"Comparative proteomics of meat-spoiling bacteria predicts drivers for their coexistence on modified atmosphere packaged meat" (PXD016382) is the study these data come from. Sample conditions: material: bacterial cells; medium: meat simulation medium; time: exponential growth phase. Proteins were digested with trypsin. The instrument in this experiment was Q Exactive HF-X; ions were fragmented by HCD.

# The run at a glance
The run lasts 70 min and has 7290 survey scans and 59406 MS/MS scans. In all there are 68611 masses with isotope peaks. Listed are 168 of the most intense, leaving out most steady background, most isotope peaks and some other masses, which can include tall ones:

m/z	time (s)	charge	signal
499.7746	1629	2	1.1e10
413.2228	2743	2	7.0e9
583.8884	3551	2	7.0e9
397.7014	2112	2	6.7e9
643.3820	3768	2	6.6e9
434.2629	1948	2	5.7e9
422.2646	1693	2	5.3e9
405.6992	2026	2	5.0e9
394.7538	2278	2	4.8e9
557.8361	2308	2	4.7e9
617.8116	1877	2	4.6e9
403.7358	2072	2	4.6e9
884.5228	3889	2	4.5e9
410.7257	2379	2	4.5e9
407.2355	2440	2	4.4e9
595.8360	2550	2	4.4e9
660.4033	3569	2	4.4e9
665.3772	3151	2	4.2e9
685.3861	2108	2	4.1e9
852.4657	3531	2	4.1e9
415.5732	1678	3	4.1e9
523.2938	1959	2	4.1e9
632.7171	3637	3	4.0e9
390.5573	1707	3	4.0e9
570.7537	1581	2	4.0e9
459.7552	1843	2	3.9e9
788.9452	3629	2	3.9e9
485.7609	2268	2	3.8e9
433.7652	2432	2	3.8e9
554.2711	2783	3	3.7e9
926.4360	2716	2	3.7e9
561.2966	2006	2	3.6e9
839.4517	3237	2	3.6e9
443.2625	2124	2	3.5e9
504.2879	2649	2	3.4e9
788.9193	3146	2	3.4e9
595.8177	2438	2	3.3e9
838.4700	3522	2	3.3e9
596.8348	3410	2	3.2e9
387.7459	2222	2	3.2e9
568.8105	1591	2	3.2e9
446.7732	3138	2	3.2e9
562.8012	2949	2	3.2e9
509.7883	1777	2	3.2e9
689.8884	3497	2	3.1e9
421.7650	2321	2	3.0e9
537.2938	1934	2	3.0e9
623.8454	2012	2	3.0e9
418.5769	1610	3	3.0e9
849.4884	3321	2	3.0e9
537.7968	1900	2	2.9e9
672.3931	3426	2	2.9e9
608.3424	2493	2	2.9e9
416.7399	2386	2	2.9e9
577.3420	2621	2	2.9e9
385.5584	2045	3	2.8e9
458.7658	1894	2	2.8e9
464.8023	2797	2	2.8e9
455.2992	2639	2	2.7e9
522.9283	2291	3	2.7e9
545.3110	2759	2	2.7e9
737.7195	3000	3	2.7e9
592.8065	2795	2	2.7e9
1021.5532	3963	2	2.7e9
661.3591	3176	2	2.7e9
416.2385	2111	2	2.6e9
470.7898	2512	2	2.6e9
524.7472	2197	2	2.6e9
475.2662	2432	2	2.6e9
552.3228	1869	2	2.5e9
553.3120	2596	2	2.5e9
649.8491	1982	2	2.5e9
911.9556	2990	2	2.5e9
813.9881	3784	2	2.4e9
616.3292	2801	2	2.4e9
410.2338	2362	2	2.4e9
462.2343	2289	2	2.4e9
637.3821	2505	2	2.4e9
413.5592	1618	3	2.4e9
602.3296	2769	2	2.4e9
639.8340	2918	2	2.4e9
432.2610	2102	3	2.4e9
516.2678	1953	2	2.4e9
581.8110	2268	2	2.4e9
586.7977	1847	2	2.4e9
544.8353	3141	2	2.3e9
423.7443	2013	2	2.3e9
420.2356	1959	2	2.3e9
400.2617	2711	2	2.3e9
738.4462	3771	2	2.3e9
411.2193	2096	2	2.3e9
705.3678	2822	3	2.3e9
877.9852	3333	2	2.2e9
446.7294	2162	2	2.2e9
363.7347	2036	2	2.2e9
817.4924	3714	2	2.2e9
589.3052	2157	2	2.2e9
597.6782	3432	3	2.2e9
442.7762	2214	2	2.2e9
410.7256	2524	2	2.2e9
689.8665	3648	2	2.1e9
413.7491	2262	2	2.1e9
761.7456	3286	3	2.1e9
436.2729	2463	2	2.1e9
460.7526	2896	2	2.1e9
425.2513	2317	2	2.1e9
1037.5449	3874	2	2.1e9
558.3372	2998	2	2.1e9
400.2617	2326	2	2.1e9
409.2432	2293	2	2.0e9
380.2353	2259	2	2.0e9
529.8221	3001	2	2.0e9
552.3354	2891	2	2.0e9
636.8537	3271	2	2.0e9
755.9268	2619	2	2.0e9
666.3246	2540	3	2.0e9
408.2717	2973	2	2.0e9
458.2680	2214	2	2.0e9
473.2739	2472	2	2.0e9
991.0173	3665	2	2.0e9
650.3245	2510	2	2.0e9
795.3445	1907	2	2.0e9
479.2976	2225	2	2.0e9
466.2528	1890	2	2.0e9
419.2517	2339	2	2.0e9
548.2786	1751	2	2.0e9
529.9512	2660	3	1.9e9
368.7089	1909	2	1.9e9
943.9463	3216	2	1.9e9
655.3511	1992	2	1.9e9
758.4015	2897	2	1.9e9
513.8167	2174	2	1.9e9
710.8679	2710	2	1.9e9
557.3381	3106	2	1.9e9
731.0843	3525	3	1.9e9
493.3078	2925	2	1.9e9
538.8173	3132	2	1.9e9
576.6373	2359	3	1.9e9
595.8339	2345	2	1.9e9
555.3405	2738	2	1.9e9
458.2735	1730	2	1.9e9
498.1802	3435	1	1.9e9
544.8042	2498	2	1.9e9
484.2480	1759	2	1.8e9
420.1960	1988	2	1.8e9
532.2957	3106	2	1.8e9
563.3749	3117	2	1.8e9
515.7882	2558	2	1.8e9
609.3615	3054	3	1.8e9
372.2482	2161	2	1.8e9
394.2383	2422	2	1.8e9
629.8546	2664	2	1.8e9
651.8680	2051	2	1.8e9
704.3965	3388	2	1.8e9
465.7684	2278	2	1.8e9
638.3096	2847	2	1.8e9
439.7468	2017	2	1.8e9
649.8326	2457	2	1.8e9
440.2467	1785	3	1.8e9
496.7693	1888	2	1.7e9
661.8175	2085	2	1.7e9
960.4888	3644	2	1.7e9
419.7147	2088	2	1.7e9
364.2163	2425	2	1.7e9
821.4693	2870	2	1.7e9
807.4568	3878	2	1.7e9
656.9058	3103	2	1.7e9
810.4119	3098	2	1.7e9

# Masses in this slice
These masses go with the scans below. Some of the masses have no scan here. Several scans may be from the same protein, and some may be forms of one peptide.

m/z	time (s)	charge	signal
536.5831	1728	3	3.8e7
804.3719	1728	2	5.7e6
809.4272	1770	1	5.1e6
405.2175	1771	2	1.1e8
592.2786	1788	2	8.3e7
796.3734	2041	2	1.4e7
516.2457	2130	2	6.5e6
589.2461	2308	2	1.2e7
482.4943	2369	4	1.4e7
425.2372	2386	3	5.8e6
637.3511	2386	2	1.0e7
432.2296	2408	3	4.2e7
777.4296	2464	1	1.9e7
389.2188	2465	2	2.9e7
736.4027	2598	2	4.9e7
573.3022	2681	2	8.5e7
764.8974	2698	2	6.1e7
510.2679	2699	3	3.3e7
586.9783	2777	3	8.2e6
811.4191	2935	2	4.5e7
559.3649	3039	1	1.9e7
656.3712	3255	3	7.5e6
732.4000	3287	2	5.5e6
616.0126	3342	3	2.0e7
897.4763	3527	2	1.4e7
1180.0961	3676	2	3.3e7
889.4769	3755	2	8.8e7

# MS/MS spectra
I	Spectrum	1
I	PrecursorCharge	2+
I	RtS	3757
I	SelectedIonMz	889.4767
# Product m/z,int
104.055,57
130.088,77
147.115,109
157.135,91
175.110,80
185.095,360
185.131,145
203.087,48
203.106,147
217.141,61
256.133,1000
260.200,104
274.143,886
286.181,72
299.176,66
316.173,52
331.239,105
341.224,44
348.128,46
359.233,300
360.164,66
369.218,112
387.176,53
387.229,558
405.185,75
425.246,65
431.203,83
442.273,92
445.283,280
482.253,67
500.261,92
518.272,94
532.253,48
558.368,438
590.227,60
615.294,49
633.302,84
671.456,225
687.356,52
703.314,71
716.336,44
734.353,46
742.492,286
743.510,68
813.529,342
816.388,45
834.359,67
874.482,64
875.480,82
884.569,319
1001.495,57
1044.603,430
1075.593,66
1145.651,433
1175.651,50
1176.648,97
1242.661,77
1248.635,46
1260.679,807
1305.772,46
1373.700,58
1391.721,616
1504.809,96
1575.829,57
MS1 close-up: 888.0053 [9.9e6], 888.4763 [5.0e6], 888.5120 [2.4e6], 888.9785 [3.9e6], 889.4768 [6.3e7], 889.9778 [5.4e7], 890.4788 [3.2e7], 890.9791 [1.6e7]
Leading candidate: TTALMDTC[Carbamidomethyl]AAAILNAIK
Reliability: 99%
Next best: none
From: DUF1846 domain-containing protein (BTBSAS_50129, A0A1D2LNM7)
Explained peaks: 147.115 -> y1; 260.200 -> y2; 331.239 -> y3; 445.283 -> y4; 558.368 -> y5; 671.456 -> y6; 742.492 -> y7; 813.529 -> y8; 884.569 -> y9; 1044.603 -> y10; 1145.651 -> y11; 1260.679 -> y12; 1391.721 -> y13; 1504.809 -> y14; 203.106 -> b2; 274.143 -> b3; 387.229 -> b4; 518.272 -> b5; 633.302 -> b6; 734.353 -> b7; 130.088 -> y1-NH3; 1242.661 -> y12-H2O; 1373.700 -> y13-H2O; 687.356 -> y13-H2O++; 185.095 -> b2-H2O; 256.133 -> b3-H2O; 369.218 -> b4-H2O; 500.261 -> b5-H2O; 615.294 -> b6-H2O; 716.336 -> b7-H2O; 175.110 -> a2; 359.233 -> a4; 157.135 -> internal-AL-CO; 185.131 -> internal-AL; 286.181 -> internal-TAL; 299.176 -> internal-LNA; 316.173 -> internal-ALM; 341.224 -> internal-ILN; 348.128 -> internal-MDT; 360.164 -> internal-LMD; 431.203 -> internal-ALMD; 104.055 -> imm M

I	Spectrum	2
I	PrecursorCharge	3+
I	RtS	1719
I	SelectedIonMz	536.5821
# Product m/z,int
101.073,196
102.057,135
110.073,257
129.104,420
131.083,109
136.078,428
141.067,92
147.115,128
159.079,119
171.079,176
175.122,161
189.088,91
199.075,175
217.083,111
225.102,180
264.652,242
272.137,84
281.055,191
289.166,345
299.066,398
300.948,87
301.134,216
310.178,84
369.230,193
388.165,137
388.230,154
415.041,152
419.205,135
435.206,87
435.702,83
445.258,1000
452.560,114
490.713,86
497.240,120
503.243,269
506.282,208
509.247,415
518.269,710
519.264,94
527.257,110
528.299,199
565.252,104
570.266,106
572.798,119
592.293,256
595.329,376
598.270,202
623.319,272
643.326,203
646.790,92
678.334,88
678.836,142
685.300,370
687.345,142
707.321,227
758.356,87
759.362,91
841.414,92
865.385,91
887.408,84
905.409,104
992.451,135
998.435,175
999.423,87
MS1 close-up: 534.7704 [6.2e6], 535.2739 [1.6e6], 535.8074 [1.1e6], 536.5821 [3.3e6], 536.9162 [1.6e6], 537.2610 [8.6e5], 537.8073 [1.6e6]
Leading candidate: ESVYHSPTDM[Oxidation]GVNR
Reliability: 99%
Next best: none
From: DUF1846 domain-containing protein (BTBSAS_50129, A0A1D2LNM7)
Explained peaks: 175.122 -> y1; 289.166 -> y2; 388.230 -> y3; 445.258 -> y4; 592.293 -> y5; 707.321 -> y6; 905.409 -> y8; 992.451 -> y9; 565.252 -> y10++; 646.790 -> y11++; 217.083 -> b2; 272.137 -> y2-NH3; 887.408 -> y8-H2O; 199.075 -> b2-H2O; 598.270 -> b5-H2O; 685.300 -> b6-H2O; 998.435 -> b9-H2O; 102.057 -> a1; 189.088 -> a2; 388.165 -> internal-YHS; 110.073 -> imm H; 136.078 -> imm Y

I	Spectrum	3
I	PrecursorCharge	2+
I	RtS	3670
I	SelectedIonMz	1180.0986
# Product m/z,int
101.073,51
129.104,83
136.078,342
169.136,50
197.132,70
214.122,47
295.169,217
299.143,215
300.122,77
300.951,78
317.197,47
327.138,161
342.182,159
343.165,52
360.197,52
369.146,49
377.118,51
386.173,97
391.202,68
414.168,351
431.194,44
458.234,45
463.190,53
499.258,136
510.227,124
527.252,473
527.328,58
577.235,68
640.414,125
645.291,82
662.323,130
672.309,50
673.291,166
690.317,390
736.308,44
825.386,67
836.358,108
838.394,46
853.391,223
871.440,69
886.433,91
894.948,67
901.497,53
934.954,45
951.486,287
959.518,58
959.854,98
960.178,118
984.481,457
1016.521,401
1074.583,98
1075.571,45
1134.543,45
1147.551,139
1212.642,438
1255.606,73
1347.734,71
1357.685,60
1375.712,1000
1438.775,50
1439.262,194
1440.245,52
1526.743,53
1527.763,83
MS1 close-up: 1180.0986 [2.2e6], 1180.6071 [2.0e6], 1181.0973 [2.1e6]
Leading candidate: KLGLDITC[Carbamidomethyl]DPVYPSDNLYYI
Reliability: 90%
Next best: none
From: DUF1846 domain-containing protein (BTBSAS_50129, A0A1D2LNM7)
Explained peaks: 295.169 -> y2; 458.234 -> y3; 984.481 -> y8; 1147.551 -> y9; 527.328 -> b5; 640.414 -> b6; 901.497 -> b8; 1016.521 -> b9; 1212.642 -> b11; 1375.712 -> b12; 894.948 -> b16++; 951.486 -> b17++; 1357.685 -> b12-H2O; 886.433 -> b16-NH3++; 169.136 -> internal-PV-CO; 197.132 -> internal-PV; 299.143 -> internal-YY-CO; 300.122 -> internal-PSD; 327.138 -> internal-YY; 343.165 -> internal-DNL; 360.197 -> internal-PVY; 377.118 -> internal-TC[Carbamidomethyl]D; 391.202 -> internal-NLY; 414.168 -> internal-PSDN; 463.190 -> internal-YPSD; 527.252 -> internal-PSDNL; 690.317 -> internal-PSDNLY; 136.078 -> imm Y

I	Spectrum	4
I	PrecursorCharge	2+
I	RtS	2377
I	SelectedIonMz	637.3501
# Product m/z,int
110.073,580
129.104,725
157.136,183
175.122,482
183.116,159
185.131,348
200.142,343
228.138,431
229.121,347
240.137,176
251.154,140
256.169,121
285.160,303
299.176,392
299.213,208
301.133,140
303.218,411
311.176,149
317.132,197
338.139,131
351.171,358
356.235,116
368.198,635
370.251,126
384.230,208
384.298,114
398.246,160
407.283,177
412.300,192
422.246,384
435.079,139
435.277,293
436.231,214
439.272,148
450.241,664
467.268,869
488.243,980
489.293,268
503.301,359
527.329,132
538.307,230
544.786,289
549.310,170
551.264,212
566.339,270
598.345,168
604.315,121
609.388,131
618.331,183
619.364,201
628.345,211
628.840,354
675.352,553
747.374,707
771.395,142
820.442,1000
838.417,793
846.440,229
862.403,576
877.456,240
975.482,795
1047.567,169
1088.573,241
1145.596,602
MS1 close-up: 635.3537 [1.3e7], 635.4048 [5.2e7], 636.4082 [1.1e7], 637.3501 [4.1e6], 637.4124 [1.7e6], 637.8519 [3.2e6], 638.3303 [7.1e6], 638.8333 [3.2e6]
Leading candidate: KGLLDEDTLNR
Reliability: 99%
Next best: none
From: DUF1846 domain-containing protein (BTBSAS_50129, A0A1D2LNM7)
Explained peaks: 175.122 -> y1; 503.301 -> y4; 618.331 -> y5; 747.374 -> y6; 862.403 -> y7; 975.482 -> y8; 488.243 -> y8++; 1088.573 -> y9; 544.786 -> y9++; 1145.596 -> y10; 299.213 -> b3; 412.300 -> b4; 527.329 -> b5; 771.395 -> b7; 628.345 -> prec-H2O++; 628.840 -> prec-NH3++
Probable second peptide in the scan: NLAVASTM[Oxidation]GPGLK/2 at m/z 637.85, with 228.138 -> b2; 299.176 -> b3; 398.246 -> b4; 877.456 -> y9; 1047.567 -> y11

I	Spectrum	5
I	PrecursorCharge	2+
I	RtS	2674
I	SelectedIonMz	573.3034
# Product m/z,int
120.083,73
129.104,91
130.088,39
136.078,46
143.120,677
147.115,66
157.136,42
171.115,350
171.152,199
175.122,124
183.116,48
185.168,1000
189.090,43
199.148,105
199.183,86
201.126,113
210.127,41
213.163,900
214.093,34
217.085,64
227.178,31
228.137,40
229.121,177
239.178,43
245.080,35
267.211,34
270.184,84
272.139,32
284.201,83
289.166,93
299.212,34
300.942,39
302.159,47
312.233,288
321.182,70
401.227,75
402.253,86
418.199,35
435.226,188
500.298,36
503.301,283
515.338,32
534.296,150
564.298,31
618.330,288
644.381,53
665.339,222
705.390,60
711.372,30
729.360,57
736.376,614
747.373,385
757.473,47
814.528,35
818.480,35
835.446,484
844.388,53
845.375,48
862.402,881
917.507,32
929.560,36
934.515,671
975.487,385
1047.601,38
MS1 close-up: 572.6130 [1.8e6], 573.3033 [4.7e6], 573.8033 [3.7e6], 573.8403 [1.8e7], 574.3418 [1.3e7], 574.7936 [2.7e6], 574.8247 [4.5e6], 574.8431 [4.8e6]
Against scan 4, the neutral mass is about 128.09 Da lighter. Shared peaks include scan 4's y1, y4, y5, y6, y7 and y8. Shifted by that mass: scan 4's b3 to 171.115 (b2 here), b4 to 284.201 (b3 here).
Leading candidate: GLLDEDTLNR
Reliability: 99%
Next best: none
From: DUF1846 domain-containing protein (BTBSAS_50129, A0A1D2LNM7)
Explained peaks: 175.122 -> y1; 289.166 -> y2; 402.253 -> y3; 503.301 -> y4; 618.330 -> y5; 747.373 -> y6; 862.402 -> y7; 975.487 -> y8; 171.115 -> b2; 284.201 -> b3; 272.139 -> y2-NH3; 729.360 -> y6-H2O; 844.388 -> y7-H2O; 845.375 -> y7-NH3; 143.120 -> a2; 564.298 -> prec-H2O++

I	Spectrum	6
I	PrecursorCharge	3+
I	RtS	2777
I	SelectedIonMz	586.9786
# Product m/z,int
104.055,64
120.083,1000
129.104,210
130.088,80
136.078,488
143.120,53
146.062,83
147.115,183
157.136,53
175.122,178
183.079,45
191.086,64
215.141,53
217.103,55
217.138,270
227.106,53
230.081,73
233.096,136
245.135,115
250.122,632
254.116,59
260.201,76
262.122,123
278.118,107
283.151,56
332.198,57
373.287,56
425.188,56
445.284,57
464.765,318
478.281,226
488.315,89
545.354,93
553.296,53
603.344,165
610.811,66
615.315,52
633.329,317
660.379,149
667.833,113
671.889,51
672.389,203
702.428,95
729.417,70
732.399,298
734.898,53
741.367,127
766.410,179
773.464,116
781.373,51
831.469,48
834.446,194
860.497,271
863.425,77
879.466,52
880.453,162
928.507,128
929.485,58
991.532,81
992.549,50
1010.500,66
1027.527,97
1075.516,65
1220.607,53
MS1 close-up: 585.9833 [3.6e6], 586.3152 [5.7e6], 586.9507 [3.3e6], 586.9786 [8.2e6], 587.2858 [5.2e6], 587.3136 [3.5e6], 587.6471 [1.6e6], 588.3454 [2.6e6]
Leading candidate: KATSSSAVFNYN[Deamidated]DILK
Reliability: 99%
Next best: none
From: LytR family transcriptional regulator (CNY62_05840, A0A1D2L3G1)
Explained peaks: 147.115 -> y1; 260.201 -> y2; 373.287 -> y3; 488.315 -> y4; 603.344 -> y5; 766.410 -> y6; 880.453 -> y7; 1027.527 -> y8; 633.329 -> b7; 732.399 -> b8; 879.466 -> b9; 129.104 -> y1-H2O; 130.088 -> y1-NH3; 863.425 -> y7-NH3; 1010.500 -> y8-NH3; 615.315 -> b7-H2O; 741.367 -> b14-H2O++; 425.188 -> internal-FNY; 120.083 -> imm F; 136.078 -> imm Y

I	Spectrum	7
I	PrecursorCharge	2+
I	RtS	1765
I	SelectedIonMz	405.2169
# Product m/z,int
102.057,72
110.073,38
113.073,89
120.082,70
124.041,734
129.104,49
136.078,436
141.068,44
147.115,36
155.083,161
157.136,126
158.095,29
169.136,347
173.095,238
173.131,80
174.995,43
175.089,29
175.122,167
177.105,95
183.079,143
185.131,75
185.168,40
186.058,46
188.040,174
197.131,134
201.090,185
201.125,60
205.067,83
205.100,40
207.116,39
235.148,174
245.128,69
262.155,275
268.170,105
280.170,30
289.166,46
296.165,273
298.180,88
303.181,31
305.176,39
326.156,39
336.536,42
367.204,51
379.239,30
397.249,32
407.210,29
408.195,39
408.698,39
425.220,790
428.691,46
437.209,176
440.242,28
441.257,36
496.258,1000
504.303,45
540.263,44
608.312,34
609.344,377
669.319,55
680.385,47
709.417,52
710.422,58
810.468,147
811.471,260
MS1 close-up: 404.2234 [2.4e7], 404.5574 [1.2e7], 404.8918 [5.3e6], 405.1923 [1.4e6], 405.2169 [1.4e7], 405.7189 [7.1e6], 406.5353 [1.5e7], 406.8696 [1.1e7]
Leading candidate: EALAYSR
Reliability: 98%
Next best: none
From: LytR family transcriptional regulator (CNY62_05840, A0A1D2L3G1)
Explained peaks: 175.122 -> y1; 262.155 -> y2; 425.220 -> y3; 496.258 -> y4; 609.344 -> y5; 305.176 -> y5++; 680.385 -> y6; 201.090 -> b2; 158.095 -> y1-NH3; 245.128 -> y2-NH3; 407.210 -> y3-H2O; 408.195 -> y3-NH3; 183.079 -> b2-H2O; 296.165 -> b3-H2O; 367.204 -> b4-H2O; 102.057 -> a1; 173.095 -> a2; 157.136 -> internal-AL-CO; 185.131 -> internal-AL; 136.078 -> imm Y

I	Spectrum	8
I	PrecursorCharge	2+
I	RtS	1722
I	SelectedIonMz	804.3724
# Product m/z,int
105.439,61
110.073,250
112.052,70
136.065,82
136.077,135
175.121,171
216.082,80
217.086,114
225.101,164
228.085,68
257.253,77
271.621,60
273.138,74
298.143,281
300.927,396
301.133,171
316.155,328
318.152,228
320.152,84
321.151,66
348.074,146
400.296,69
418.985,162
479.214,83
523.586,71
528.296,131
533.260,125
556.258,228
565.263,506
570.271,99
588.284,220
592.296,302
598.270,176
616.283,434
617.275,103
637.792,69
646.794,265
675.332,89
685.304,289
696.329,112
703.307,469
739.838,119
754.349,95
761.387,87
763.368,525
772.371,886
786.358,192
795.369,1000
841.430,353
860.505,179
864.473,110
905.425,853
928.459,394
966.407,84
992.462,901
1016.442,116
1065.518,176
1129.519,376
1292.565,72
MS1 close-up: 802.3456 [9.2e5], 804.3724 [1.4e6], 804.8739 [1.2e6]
The same neutral mass as scan 2, in a different charge state and at about the same time. Shared peaks include that scan's b2, y1, y5, y8, y9, y10++ and y11++.
Leading candidate: ESVYHSPTDM[Oxidation]GVNR
Reliability: 99%
Next best: none
From: DUF1846 domain-containing protein (BTBSAS_50129, A0A1D2LNM7)
Explained peaks: 175.121 -> y1; 592.296 -> y5; 905.425 -> y8; 992.462 -> y9; 1129.519 -> y10; 565.263 -> y10++; 1292.565 -> y11; 646.794 -> y11++; 696.329 -> y12++; 739.838 -> y13++; 217.086 -> b2; 316.155 -> b3; 479.214 -> b4; 616.283 -> b5; 703.307 -> b6; 1016.442 -> b9; 528.296 -> y5-CH4SO; 841.430 -> y8-CH4SO; 928.459 -> y9-CH4SO; 1065.518 -> y10-CH4SO; 533.260 -> y10-CH4SO++; 556.258 -> y10-H2O++; 637.792 -> y11-H2O++; 298.143 -> b3-H2O; 598.270 -> b5-H2O; 685.304 -> b6-H2O; 588.284 -> a5; 772.371 -> prec-CH4SO++; 795.369 -> prec-H2O++; 225.101 -> internal-HS; 273.138 -> internal-YH-CO; 301.133 -> internal-YH; 110.073 -> imm H; 136.077 -> imm Y

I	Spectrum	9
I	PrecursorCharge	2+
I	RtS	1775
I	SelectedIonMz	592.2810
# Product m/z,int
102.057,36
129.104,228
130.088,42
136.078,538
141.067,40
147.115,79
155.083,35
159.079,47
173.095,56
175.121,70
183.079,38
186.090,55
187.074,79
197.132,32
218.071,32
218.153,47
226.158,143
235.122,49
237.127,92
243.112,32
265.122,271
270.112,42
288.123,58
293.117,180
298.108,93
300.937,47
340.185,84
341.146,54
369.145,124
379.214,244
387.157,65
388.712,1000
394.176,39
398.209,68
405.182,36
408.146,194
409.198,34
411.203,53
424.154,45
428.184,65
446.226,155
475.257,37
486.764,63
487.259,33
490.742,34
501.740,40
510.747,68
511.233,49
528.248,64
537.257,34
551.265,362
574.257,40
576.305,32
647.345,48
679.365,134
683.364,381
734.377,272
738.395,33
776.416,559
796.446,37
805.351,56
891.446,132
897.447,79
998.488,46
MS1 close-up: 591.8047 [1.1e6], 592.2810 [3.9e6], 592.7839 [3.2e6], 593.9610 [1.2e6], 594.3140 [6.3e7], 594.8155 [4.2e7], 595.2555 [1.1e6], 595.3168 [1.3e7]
Leading candidate: YEDPKGDFGR
Reliability: 99%
Next best: none
From: LytR family transcriptional regulator (CNY62_05840, A0A1D2L3G1)
Explained peaks: 175.121 -> y1; 379.214 -> y3; 551.265 -> y5; 679.365 -> y6; 340.185 -> y6++; 776.416 -> y7; 388.712 -> y7++; 891.446 -> y8; 446.226 -> y8++; 510.747 -> y9++; 293.117 -> b2; 408.146 -> b3; 805.351 -> b7; 501.740 -> y9-H2O++; 394.176 -> b7-H2O++; 265.122 -> a2; 226.158 -> internal-PK; 398.209 -> internal-DPKG; 102.057 -> imm E; 136.078 -> imm Y

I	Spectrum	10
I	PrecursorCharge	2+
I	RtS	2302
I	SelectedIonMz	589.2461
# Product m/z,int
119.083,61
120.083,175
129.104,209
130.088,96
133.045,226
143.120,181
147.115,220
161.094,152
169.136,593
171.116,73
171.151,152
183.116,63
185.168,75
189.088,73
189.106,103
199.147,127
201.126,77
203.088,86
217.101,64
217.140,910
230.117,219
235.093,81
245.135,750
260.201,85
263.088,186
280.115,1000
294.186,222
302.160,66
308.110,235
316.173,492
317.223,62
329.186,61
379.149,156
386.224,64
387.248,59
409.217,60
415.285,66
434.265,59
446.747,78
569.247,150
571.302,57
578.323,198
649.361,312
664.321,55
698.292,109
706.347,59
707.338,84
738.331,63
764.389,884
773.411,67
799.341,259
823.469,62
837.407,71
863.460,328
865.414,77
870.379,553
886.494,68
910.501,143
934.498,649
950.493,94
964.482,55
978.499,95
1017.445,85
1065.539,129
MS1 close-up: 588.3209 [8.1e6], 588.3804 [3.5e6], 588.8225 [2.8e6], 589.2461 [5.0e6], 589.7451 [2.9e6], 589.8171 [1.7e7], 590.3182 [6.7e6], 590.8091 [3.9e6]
Leading candidate: C[Carbamidomethyl]FATEC[Carbamidomethyl]DFK
Reliability: 99%
Next best: none
From: DUF1846 domain-containing protein (BTBSAS_50129, A0A1D2LNM7)
Explained peaks: 147.115 -> y1; 294.186 -> y2; 409.217 -> y3; 569.247 -> y4; 698.292 -> y5; 799.341 -> y6; 870.379 -> y7; 1017.445 -> y8; 308.110 -> b2; 379.149 -> b3; 129.104 -> y1-H2O; 130.088 -> y1-NH3; 133.045 -> a1; 280.115 -> a2; 120.083 -> imm F

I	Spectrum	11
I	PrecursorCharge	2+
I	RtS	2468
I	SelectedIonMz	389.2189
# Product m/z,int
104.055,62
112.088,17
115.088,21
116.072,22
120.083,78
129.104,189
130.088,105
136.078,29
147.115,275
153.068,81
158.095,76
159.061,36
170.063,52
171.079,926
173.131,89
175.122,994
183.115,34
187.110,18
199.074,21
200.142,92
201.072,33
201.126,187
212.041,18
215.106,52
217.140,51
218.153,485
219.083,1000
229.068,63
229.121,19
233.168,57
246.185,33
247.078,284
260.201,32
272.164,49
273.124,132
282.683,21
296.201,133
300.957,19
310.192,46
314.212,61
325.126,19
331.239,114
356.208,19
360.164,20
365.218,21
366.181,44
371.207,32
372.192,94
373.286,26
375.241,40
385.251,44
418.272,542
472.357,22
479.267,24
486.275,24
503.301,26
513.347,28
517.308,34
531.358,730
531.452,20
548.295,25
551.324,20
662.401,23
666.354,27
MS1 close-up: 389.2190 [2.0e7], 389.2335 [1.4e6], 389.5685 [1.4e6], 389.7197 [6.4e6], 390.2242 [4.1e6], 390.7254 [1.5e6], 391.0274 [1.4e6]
Leading candidate: DMISIAK
Reliability: 99%
Next best: none
From: LytR family transcriptional regulator (CNY62_05840, A0A1D2L3G1)
Explained peaks: 147.115 -> y1; 218.153 -> y2; 331.239 -> y3; 418.272 -> y4; 531.358 -> y5; 662.401 -> y6; 247.078 -> b2; 360.164 -> b3; 129.104 -> y1-H2O; 130.088 -> y1-NH3; 200.142 -> y2-H2O; 201.126 -> y2-NH3; 314.212 -> y3-NH3; 513.347 -> y5-H2O; 229.068 -> b2-H2O; 219.083 -> a2; 272.164 -> internal-SIA; 385.251 -> internal-ISIA; 104.055 -> imm M
Probable second peptide in the scan: LDHLLAQSLR/3 at m/z 389.23, with 175.122 -> y1; 229.121 -> b2; 366.181 -> b3; 375.241 -> y3; 479.267 -> b4; 503.301 -> y4

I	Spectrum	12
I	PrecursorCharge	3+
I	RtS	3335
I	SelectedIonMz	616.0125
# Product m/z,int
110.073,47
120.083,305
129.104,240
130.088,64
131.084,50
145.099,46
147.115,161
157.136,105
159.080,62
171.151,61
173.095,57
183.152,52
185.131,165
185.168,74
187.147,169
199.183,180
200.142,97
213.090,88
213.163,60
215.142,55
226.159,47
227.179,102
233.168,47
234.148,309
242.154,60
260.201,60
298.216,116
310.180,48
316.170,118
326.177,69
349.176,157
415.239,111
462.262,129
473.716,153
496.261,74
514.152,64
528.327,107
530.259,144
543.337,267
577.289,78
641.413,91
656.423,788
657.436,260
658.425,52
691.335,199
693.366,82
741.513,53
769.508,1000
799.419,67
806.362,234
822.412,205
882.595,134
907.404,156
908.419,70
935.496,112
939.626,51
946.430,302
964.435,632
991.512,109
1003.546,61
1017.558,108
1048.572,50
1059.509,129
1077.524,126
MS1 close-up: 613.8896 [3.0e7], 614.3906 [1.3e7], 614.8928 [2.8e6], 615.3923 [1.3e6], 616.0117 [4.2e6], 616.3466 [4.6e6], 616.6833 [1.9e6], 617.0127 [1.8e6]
Leading candidate: KPFAVLLLGTDNDLDSK
Reliability: 99%
Next best: none
From: LytR family transcriptional regulator (CNY62_05840, A0A1D2L3G1)
Explained peaks: 147.115 -> y1; 234.148 -> y2; 349.176 -> y3; 462.262 -> y4; 577.289 -> y5; 691.335 -> y6; 806.362 -> y7; 964.435 -> y9; 1077.524 -> y10; 226.159 -> b2; 543.337 -> b5; 656.423 -> b6; 769.508 -> b7; 882.595 -> b8; 129.104 -> y1-H2O; 130.088 -> y1-NH3; 946.430 -> y9-H2O; 473.716 -> y9-H2O++; 1059.509 -> y10-H2O; 530.259 -> y10-H2O++; 693.366 -> y13-NH3++; 741.513 -> a7; 131.084 -> internal-GT-CO; 159.080 -> internal-GT; 185.168 -> internal-VL-CO; 199.183 -> internal-LL-CO; 213.163 -> internal-VL; 227.179 -> internal-LL; 316.170 -> internal-PFA; 415.239 -> internal-PFAV; 528.327 -> internal-PFAVL; 641.413 -> internal-PFAVLL; 120.083 -> imm F

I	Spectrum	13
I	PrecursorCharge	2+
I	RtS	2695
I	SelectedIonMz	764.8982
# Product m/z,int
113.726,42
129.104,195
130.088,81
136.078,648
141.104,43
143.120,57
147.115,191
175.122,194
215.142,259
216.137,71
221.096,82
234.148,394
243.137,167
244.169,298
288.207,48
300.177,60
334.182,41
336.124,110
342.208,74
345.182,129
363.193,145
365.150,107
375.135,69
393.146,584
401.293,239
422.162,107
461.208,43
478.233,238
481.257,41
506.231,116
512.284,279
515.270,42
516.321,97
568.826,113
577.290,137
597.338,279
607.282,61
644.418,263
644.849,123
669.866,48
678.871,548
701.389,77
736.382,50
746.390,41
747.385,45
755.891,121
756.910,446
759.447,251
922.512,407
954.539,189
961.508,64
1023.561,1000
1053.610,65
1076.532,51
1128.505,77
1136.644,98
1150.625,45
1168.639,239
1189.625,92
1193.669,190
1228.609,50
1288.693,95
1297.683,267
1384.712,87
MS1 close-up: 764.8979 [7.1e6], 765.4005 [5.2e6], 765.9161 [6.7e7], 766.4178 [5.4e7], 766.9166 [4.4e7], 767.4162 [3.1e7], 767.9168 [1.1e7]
Leading candidate: GDYGITYDKDILR
Reliability: 99%
Next best: none
From: DUF1846 domain-containing protein (BTBSAS_50129, A0A1D2LNM7)
Explained peaks: 175.122 -> y1; 288.207 -> y2; 401.293 -> y3; 516.321 -> y4; 644.418 -> y5; 759.447 -> y6; 922.512 -> y7; 1023.561 -> y8; 512.284 -> y8++; 1136.644 -> y9; 568.826 -> y9++; 1193.669 -> y10; 597.338 -> y10++; 678.871 -> y11++; 736.382 -> y12++; 336.124 -> b3; 393.146 -> b4; 506.231 -> b5; 607.282 -> b6; 1128.505 -> b10; 669.866 -> y11-H2O++; 375.135 -> b4-H2O; 365.150 -> a4; 478.233 -> a5; 755.891 -> prec-H2O++; 215.142 -> internal-IT; 221.096 -> internal-YG; 334.182 -> internal-YGI; 342.208 -> internal-DIL; 136.078 -> imm Y

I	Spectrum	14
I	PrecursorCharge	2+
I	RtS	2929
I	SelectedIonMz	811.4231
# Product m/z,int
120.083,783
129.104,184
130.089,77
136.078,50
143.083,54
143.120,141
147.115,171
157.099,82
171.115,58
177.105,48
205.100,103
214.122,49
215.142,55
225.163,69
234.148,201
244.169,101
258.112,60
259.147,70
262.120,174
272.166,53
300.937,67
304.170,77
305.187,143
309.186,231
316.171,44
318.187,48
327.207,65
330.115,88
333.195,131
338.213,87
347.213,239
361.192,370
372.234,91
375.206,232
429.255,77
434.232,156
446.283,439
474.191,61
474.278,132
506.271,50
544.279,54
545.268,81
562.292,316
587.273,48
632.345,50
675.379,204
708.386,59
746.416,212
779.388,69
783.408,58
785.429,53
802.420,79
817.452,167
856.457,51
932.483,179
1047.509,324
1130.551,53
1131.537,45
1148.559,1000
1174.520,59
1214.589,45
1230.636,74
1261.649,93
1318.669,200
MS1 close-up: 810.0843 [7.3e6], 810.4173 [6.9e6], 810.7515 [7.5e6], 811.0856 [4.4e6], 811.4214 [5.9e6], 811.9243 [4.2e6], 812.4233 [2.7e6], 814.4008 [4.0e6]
Leading candidate: VGFGITDDAAIQEASK
Reliability: 99%
Next best: none
From: DUF1846 domain-containing protein (BTBSAS_50129, A0A1D2LNM7)
Explained peaks: 147.115 -> y1; 234.148 -> y2; 305.187 -> y3; 434.232 -> y4; 562.292 -> y5; 675.379 -> y6; 746.416 -> y7; 817.452 -> y8; 932.483 -> y9; 1047.509 -> y10; 1148.559 -> y11; 1261.649 -> y12; 1318.669 -> y13; 157.099 -> b2; 304.170 -> b3; 361.192 -> b4; 474.278 -> b5; 130.089 -> y1-NH3; 544.279 -> y5-H2O; 545.268 -> y5-NH3; 1130.551 -> y11-H2O; 1131.537 -> y11-NH3; 129.104 -> a2; 333.195 -> a4; 446.283 -> a5; 802.420 -> prec-H2O++; 143.083 -> internal-AA; 143.120 -> internal-GI-CO; 171.115 -> internal-GI; 177.105 -> internal-GF-CO; 205.100 -> internal-GF; 215.142 -> internal-IT; 258.112 -> internal-QE; 262.120 -> internal-GFG; 272.166 -> internal-GIT; 318.187 -> internal-FGI; 375.206 -> internal-GFGI; 120.083 -> imm F

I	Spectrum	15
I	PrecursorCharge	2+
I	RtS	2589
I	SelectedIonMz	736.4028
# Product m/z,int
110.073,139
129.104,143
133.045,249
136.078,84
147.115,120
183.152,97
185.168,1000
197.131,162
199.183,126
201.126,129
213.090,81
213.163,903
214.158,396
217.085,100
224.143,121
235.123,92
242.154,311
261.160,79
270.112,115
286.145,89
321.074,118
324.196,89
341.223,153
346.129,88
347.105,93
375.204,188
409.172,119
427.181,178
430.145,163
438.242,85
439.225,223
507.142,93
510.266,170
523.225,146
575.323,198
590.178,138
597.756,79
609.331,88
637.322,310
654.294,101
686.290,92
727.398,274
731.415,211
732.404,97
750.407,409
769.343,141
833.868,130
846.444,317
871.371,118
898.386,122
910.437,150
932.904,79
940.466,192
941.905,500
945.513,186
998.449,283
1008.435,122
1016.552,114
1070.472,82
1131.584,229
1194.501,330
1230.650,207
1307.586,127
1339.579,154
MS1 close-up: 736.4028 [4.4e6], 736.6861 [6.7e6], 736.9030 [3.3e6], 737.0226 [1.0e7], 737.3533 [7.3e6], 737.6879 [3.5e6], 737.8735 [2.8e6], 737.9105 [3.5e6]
Leading candidate: QLVDAVDGVTVNNK
Reliability: 99%
Next best: none
From: LytR family transcriptional regulator (CNY62_05840, A0A1D2L3G1)
Explained peaks: 147.115 -> y1; 261.160 -> y2; 375.204 -> y3; 575.323 -> y5; 731.415 -> y7; 846.444 -> y8; 945.513 -> y9; 1016.552 -> y10; 1131.584 -> y11; 1230.650 -> y12; 242.154 -> b2; 341.223 -> b3; 129.104 -> y1-H2O; 224.143 -> b2-H2O; 324.196 -> b3-NH3; 438.242 -> b4-H2O; 439.225 -> b4-NH3; 510.266 -> b5-NH3; 609.331 -> b6-NH3; 214.158 -> a2; 727.398 -> prec-H2O++; 286.145 -> internal-VDA
Probable second peptide in the scan: VLISEETEIGEHNAYSC[Carbamidomethyl]EK/3 at m/z 736.69, with 213.163 -> b2; 523.225 -> y4; 686.290 -> y5; 871.371 -> y7; 1008.435 -> y8; 1194.501 -> y10; 1307.586 -> y11

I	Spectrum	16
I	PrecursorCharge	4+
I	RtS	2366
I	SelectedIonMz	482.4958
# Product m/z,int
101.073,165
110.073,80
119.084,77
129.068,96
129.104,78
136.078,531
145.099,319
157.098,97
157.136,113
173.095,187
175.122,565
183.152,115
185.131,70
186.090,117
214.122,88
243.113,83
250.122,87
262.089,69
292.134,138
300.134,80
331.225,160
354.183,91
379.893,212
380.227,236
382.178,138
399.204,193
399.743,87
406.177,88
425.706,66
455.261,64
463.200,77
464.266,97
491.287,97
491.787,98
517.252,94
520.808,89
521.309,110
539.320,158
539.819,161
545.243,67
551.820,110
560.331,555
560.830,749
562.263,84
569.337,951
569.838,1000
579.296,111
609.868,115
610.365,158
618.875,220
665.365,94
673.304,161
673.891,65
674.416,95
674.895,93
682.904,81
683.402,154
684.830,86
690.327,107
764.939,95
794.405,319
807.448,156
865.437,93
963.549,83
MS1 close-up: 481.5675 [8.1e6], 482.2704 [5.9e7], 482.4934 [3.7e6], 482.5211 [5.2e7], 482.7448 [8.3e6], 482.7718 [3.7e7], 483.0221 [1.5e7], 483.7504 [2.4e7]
Leading candidate: LATC[Carbamidomethyl]LNQLYHESHQGR
Reliability: 45%
Next best: none
From: DUF1846 domain-containing protein (BTBSAS_50129, A0A1D2LNM7), if the peptide is right
Explained peaks: 175.122 -> y1; 425.706 -> y7++; 684.830 -> y11++; 185.131 -> b2; 157.136 -> a2; 110.073 -> imm H; 136.078 -> imm Y

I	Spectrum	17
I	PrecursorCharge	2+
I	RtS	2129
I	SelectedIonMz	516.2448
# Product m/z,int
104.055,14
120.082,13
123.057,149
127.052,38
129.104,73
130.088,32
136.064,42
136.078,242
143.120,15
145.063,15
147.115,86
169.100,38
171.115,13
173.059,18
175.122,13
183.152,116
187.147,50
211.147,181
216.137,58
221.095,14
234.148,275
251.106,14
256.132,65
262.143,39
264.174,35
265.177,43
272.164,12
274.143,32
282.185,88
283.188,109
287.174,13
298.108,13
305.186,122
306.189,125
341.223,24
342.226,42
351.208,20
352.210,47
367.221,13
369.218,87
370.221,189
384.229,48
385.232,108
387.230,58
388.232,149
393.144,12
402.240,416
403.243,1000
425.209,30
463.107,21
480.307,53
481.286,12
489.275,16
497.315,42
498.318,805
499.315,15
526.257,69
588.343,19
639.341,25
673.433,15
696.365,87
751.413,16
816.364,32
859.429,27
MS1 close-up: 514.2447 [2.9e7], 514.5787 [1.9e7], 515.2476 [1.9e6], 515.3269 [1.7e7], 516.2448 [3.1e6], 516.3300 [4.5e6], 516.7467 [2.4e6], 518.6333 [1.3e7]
Against scan 13, this peptide measures about 497.31 Da lighter. Recurring here: scan 13's b4. Shifted by that mass: scan 13's y5 to 147.115 (y1 here), y6 to 262.143 (y2 here), y7 to 425.209 (y3 here), y8 to 526.257 (y4 here), y9 to 639.341 (y5 here).
Leading candidate: GDYGITYDK
Reliability: 90%
Next best: none
From: DUF1846 domain-containing protein (BTBSAS_50129, A0A1D2LNM7)
Explained peaks: 147.115 -> y1; 262.143 -> y2; 425.209 -> y3; 526.257 -> y4; 639.341 -> y5; 696.365 -> y6; 859.429 -> y7; 173.059 -> b2; 393.144 -> b4; 129.104 -> y1-H2O; 130.088 -> y1-NH3; 145.063 -> a2; 136.078 -> imm Y

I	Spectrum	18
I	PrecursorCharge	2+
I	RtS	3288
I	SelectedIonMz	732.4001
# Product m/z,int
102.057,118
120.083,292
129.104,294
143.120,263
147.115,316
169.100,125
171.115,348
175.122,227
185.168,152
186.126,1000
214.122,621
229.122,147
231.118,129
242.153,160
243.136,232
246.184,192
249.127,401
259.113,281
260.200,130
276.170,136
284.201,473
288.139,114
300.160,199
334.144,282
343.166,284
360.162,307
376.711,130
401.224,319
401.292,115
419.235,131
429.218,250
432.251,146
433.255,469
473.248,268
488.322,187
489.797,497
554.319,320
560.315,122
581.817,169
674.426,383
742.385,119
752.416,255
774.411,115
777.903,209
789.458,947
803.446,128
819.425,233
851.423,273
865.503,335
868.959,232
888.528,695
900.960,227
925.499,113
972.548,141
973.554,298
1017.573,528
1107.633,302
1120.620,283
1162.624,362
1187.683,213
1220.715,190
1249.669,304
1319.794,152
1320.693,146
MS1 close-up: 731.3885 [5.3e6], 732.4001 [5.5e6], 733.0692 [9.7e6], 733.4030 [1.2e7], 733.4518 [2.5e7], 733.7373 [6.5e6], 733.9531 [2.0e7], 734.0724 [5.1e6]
Leading candidate: EFGLEVN[Deamidated]SVVITR
Reliability: 99%
Next best: none
From: DUF1846 domain-containing protein (BTBSAS_50129, A0A1D2LNM7)
Explained peaks: 175.122 -> y1; 276.170 -> y2; 488.322 -> y4; 674.426 -> y6; 789.458 -> y7; 888.528 -> y8; 1017.573 -> y9; 1187.683 -> y11; 334.144 -> b3; 259.113 -> b2-H2O; 429.218 -> b4-H2O; 102.057 -> a1; 249.127 -> a2; 300.160 -> internal-GLE; 120.083 -> imm F

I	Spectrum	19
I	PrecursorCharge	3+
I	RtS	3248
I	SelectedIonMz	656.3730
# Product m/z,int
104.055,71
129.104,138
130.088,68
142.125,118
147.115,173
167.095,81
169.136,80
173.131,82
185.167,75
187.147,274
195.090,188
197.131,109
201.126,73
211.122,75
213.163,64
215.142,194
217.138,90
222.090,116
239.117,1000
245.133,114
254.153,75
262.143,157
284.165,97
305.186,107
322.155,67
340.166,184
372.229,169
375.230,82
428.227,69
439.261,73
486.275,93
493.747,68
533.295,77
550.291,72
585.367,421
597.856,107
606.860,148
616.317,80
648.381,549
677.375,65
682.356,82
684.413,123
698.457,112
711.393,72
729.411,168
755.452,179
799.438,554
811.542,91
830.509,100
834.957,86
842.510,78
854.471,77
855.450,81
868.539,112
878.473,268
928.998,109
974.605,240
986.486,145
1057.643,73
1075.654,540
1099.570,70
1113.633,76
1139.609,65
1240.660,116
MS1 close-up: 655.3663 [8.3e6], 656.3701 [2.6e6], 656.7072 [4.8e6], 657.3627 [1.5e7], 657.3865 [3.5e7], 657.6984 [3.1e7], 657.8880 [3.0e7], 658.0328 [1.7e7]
Leading candidate: QRPGLSDTMILAVVNPQK
Reliability: 90%
Next best: none
From: LytR family transcriptional regulator (CNY62_05840, A0A1D2L3G1)
Explained peaks: 147.115 -> y1; 372.229 -> y3; 486.275 -> y4; 684.413 -> y6; 755.452 -> y7; 868.539 -> y8; 855.450 -> b8; 428.227 -> b8++; 986.486 -> b9; 493.747 -> b9++; 1099.570 -> b10; 550.291 -> b10++; 129.104 -> y1-H2O; 130.088 -> y1-NH3; 211.122 -> b4-H2O++; 104.055 -> imm M

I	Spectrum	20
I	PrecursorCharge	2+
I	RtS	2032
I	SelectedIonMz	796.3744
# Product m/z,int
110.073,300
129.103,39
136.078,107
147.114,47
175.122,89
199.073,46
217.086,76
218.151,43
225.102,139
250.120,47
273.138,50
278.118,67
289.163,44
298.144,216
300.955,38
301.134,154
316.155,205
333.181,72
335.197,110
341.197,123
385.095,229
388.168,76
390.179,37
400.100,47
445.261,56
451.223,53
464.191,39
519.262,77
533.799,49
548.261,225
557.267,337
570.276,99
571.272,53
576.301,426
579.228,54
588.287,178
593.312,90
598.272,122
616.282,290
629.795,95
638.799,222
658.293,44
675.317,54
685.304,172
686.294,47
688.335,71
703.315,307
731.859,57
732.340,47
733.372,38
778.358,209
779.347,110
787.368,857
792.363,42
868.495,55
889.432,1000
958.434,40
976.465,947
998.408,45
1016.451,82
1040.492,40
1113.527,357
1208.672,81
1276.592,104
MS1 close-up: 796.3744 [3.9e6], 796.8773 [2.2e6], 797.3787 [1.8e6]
Against scan 2, this peptide measures about 15.99 Da lighter. Shared peaks include that scan's b2, y1, y2 and y4. Shifted by that mass, divided by the ion's charge: that scan's y5 to 576.301, y8 to 889.432, y9 to 976.465, y10++ to 557.267, y11++ to 638.799.
Leading candidate: ESVYHSPTDMGVNR
Reliability: 99%
Next best: none
From: DUF1846 domain-containing protein (BTBSAS_50129, A0A1D2LNM7)
Explained peaks: 175.122 -> y1; 289.163 -> y2; 445.261 -> y4; 576.301 -> y5; 889.432 -> y8; 976.465 -> y9; 1113.527 -> y10; 557.267 -> y10++; 1276.592 -> y11; 638.799 -> y11++; 688.335 -> y12++; 217.086 -> b2; 316.155 -> b3; 616.282 -> b5; 703.315 -> b6; 1016.451 -> b9; 548.261 -> y10-H2O++; 629.795 -> y11-H2O++; 199.073 -> b2-H2O; 298.144 -> b3-H2O; 598.272 -> b5-H2O; 685.304 -> b6-H2O; 588.287 -> a5; 675.317 -> a6; 787.368 -> prec-H2O++; 225.102 -> internal-HS; 273.138 -> internal-YH-CO; 301.134 -> internal-YH; 388.168 -> internal-YHS; 110.073 -> imm H; 136.078 -> imm Y

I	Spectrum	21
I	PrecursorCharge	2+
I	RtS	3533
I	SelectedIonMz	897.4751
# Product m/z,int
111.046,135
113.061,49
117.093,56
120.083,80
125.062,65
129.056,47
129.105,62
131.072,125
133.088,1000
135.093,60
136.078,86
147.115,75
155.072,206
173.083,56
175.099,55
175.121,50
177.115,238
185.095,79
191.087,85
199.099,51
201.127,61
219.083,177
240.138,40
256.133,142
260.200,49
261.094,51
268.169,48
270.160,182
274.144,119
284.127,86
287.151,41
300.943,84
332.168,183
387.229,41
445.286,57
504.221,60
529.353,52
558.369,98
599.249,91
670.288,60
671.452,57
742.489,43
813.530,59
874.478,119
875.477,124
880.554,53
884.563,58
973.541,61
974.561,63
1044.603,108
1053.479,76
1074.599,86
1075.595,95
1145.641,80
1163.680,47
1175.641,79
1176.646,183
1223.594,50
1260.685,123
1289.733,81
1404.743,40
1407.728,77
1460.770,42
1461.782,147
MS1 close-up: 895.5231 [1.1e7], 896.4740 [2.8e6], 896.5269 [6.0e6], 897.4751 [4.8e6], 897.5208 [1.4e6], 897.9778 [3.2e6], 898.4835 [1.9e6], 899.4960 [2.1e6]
Compared with scan 1, the neutral mass is about 16.00 Da heavier. Shared peaks include that scan's y5, y6, y7, y8, y9, y10, y11 and y12. Shifted by that mass: scan 1's y13 to 1407.728.
Leading candidate: TTALM[Oxidation]DTC[Carbamidomethyl]AAAILNAIK
Reliability: 99%
Next best: none
From: DUF1846 domain-containing protein (BTBSAS_50129, A0A1D2LNM7)
Explained peaks: 147.115 -> y1; 260.200 -> y2; 445.286 -> y4; 558.369 -> y5; 671.452 -> y6; 742.489 -> y7; 813.530 -> y8; 884.563 -> y9; 1044.603 -> y10; 1145.641 -> y11; 1260.685 -> y12; 1407.728 -> y13; 274.144 -> b3; 387.229 -> b4; 129.105 -> y1-H2O; 185.095 -> b2-H2O; 256.133 -> b3-H2O
Probable second peptide in the scan: M[Oxidation]ALGDLTTVTEDLQIR/2 at m/z 896.47, with 175.121 -> y1; 219.083 -> b2; 332.168 -> b3; 504.221 -> b5; 529.353 -> y4; 874.478 -> y7; 973.541 -> y8; 1074.599 -> y9; 1175.641 -> y10; 1460.770 -> y13

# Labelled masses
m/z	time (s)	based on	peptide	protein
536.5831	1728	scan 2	ESVYHSPTDM[Oxidation]GVNR	DUF1846 domain-containing protein (A0A1D2LNM7)
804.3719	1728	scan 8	ESVYHSPTDM[Oxidation]GVNR	DUF1846 domain-containing protein (A0A1D2LNM7)
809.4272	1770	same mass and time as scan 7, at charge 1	EALAYSR	LytR family transcriptional regulator (A0A1D2L3G1)
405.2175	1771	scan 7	EALAYSR	LytR family transcriptional regulator (A0A1D2L3G1)
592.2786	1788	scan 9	YEDPKGDFGR	LytR family transcriptional regulator (A0A1D2L3G1)
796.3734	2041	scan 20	ESVYHSPTDMGVNR	DUF1846 domain-containing protein (A0A1D2LNM7)
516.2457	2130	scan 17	GDYGITYDK	DUF1846 domain-containing protein (A0A1D2LNM7)
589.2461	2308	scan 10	C[Carbamidomethyl]FATEC[Carbamidomethyl]DFK	DUF1846 domain-containing protein (A0A1D2LNM7)
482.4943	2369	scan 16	LATC[Carbamidomethyl]LNQLYHESHQGR (only a guess)	DUF1846 domain-containing protein (A0A1D2LNM7), if the peptide is right
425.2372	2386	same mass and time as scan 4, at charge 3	KGLLDEDTLNR	DUF1846 domain-containing protein (A0A1D2LNM7)
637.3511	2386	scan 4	KGLLDEDTLNR	DUF1846 domain-containing protein (A0A1D2LNM7)
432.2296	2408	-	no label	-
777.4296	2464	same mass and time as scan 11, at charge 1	DMISIAK	LytR family transcriptional regulator (A0A1D2L3G1)
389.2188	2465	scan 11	DMISIAK	LytR family transcriptional regulator (A0A1D2L3G1)
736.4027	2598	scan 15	QLVDAVDGVTVNNK	LytR family transcriptional regulator (A0A1D2L3G1)
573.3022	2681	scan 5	GLLDEDTLNR	DUF1846 domain-containing protein (A0A1D2LNM7)
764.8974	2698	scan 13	GDYGITYDKDILR	DUF1846 domain-containing protein (A0A1D2LNM7)
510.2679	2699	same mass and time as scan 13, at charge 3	GDYGITYDKDILR	DUF1846 domain-containing protein (A0A1D2LNM7)
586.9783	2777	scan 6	KATSSSAVFNYN[Deamidated]DILK	LytR family transcriptional regulator (A0A1D2L3G1)
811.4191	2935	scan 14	VGFGITDDAAIQEASK	DUF1846 domain-containing protein (A0A1D2LNM7)
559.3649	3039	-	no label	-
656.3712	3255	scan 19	QRPGLSDTMILAVVNPQK	LytR family transcriptional regulator (A0A1D2L3G1)
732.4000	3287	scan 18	EFGLEVN[Deamidated]SVVITR	DUF1846 domain-containing protein (A0A1D2LNM7)
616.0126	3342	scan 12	KPFAVLLLGTDNDLDSK	LytR family transcriptional regulator (A0A1D2L3G1)
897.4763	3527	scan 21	TTALM[Oxidation]DTC[Carbamidomethyl]AAAILNAIK	DUF1846 domain-containing protein (A0A1D2LNM7)
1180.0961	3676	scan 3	KLGLDITC[Carbamidomethyl]DPVYPSDNLYYI	DUF1846 domain-containing protein (A0A1D2LNM7)
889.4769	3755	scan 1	TTALMDTC[Carbamidomethyl]AAAILNAIK	DUF1846 domain-containing protein (A0A1D2LNM7)

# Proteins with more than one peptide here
- Scans 1, 2, 3, 4, 5, 8, 10, 13, 14, 17, 18, 20 and 21: 10 peptides of DUF1846 domain-containing protein (BTBSAS_50129, A0A1D2LNM7). These scans cover residues 84-96, 103-115, 272-301, 308-327, 382-398 and 483-502 of its 502 residues. Scan 16 may belong here too.
- Scans 6, 7, 9, 11, 12, 15 and 19: 7 peptides of LytR family transcriptional regulator (CNY62_05840, A0A1D2L3G1). These scans cover residues 65-81, 84-101, 163-176, 197-203, 206-215, 229-244 and 258-264 of its 318 residues.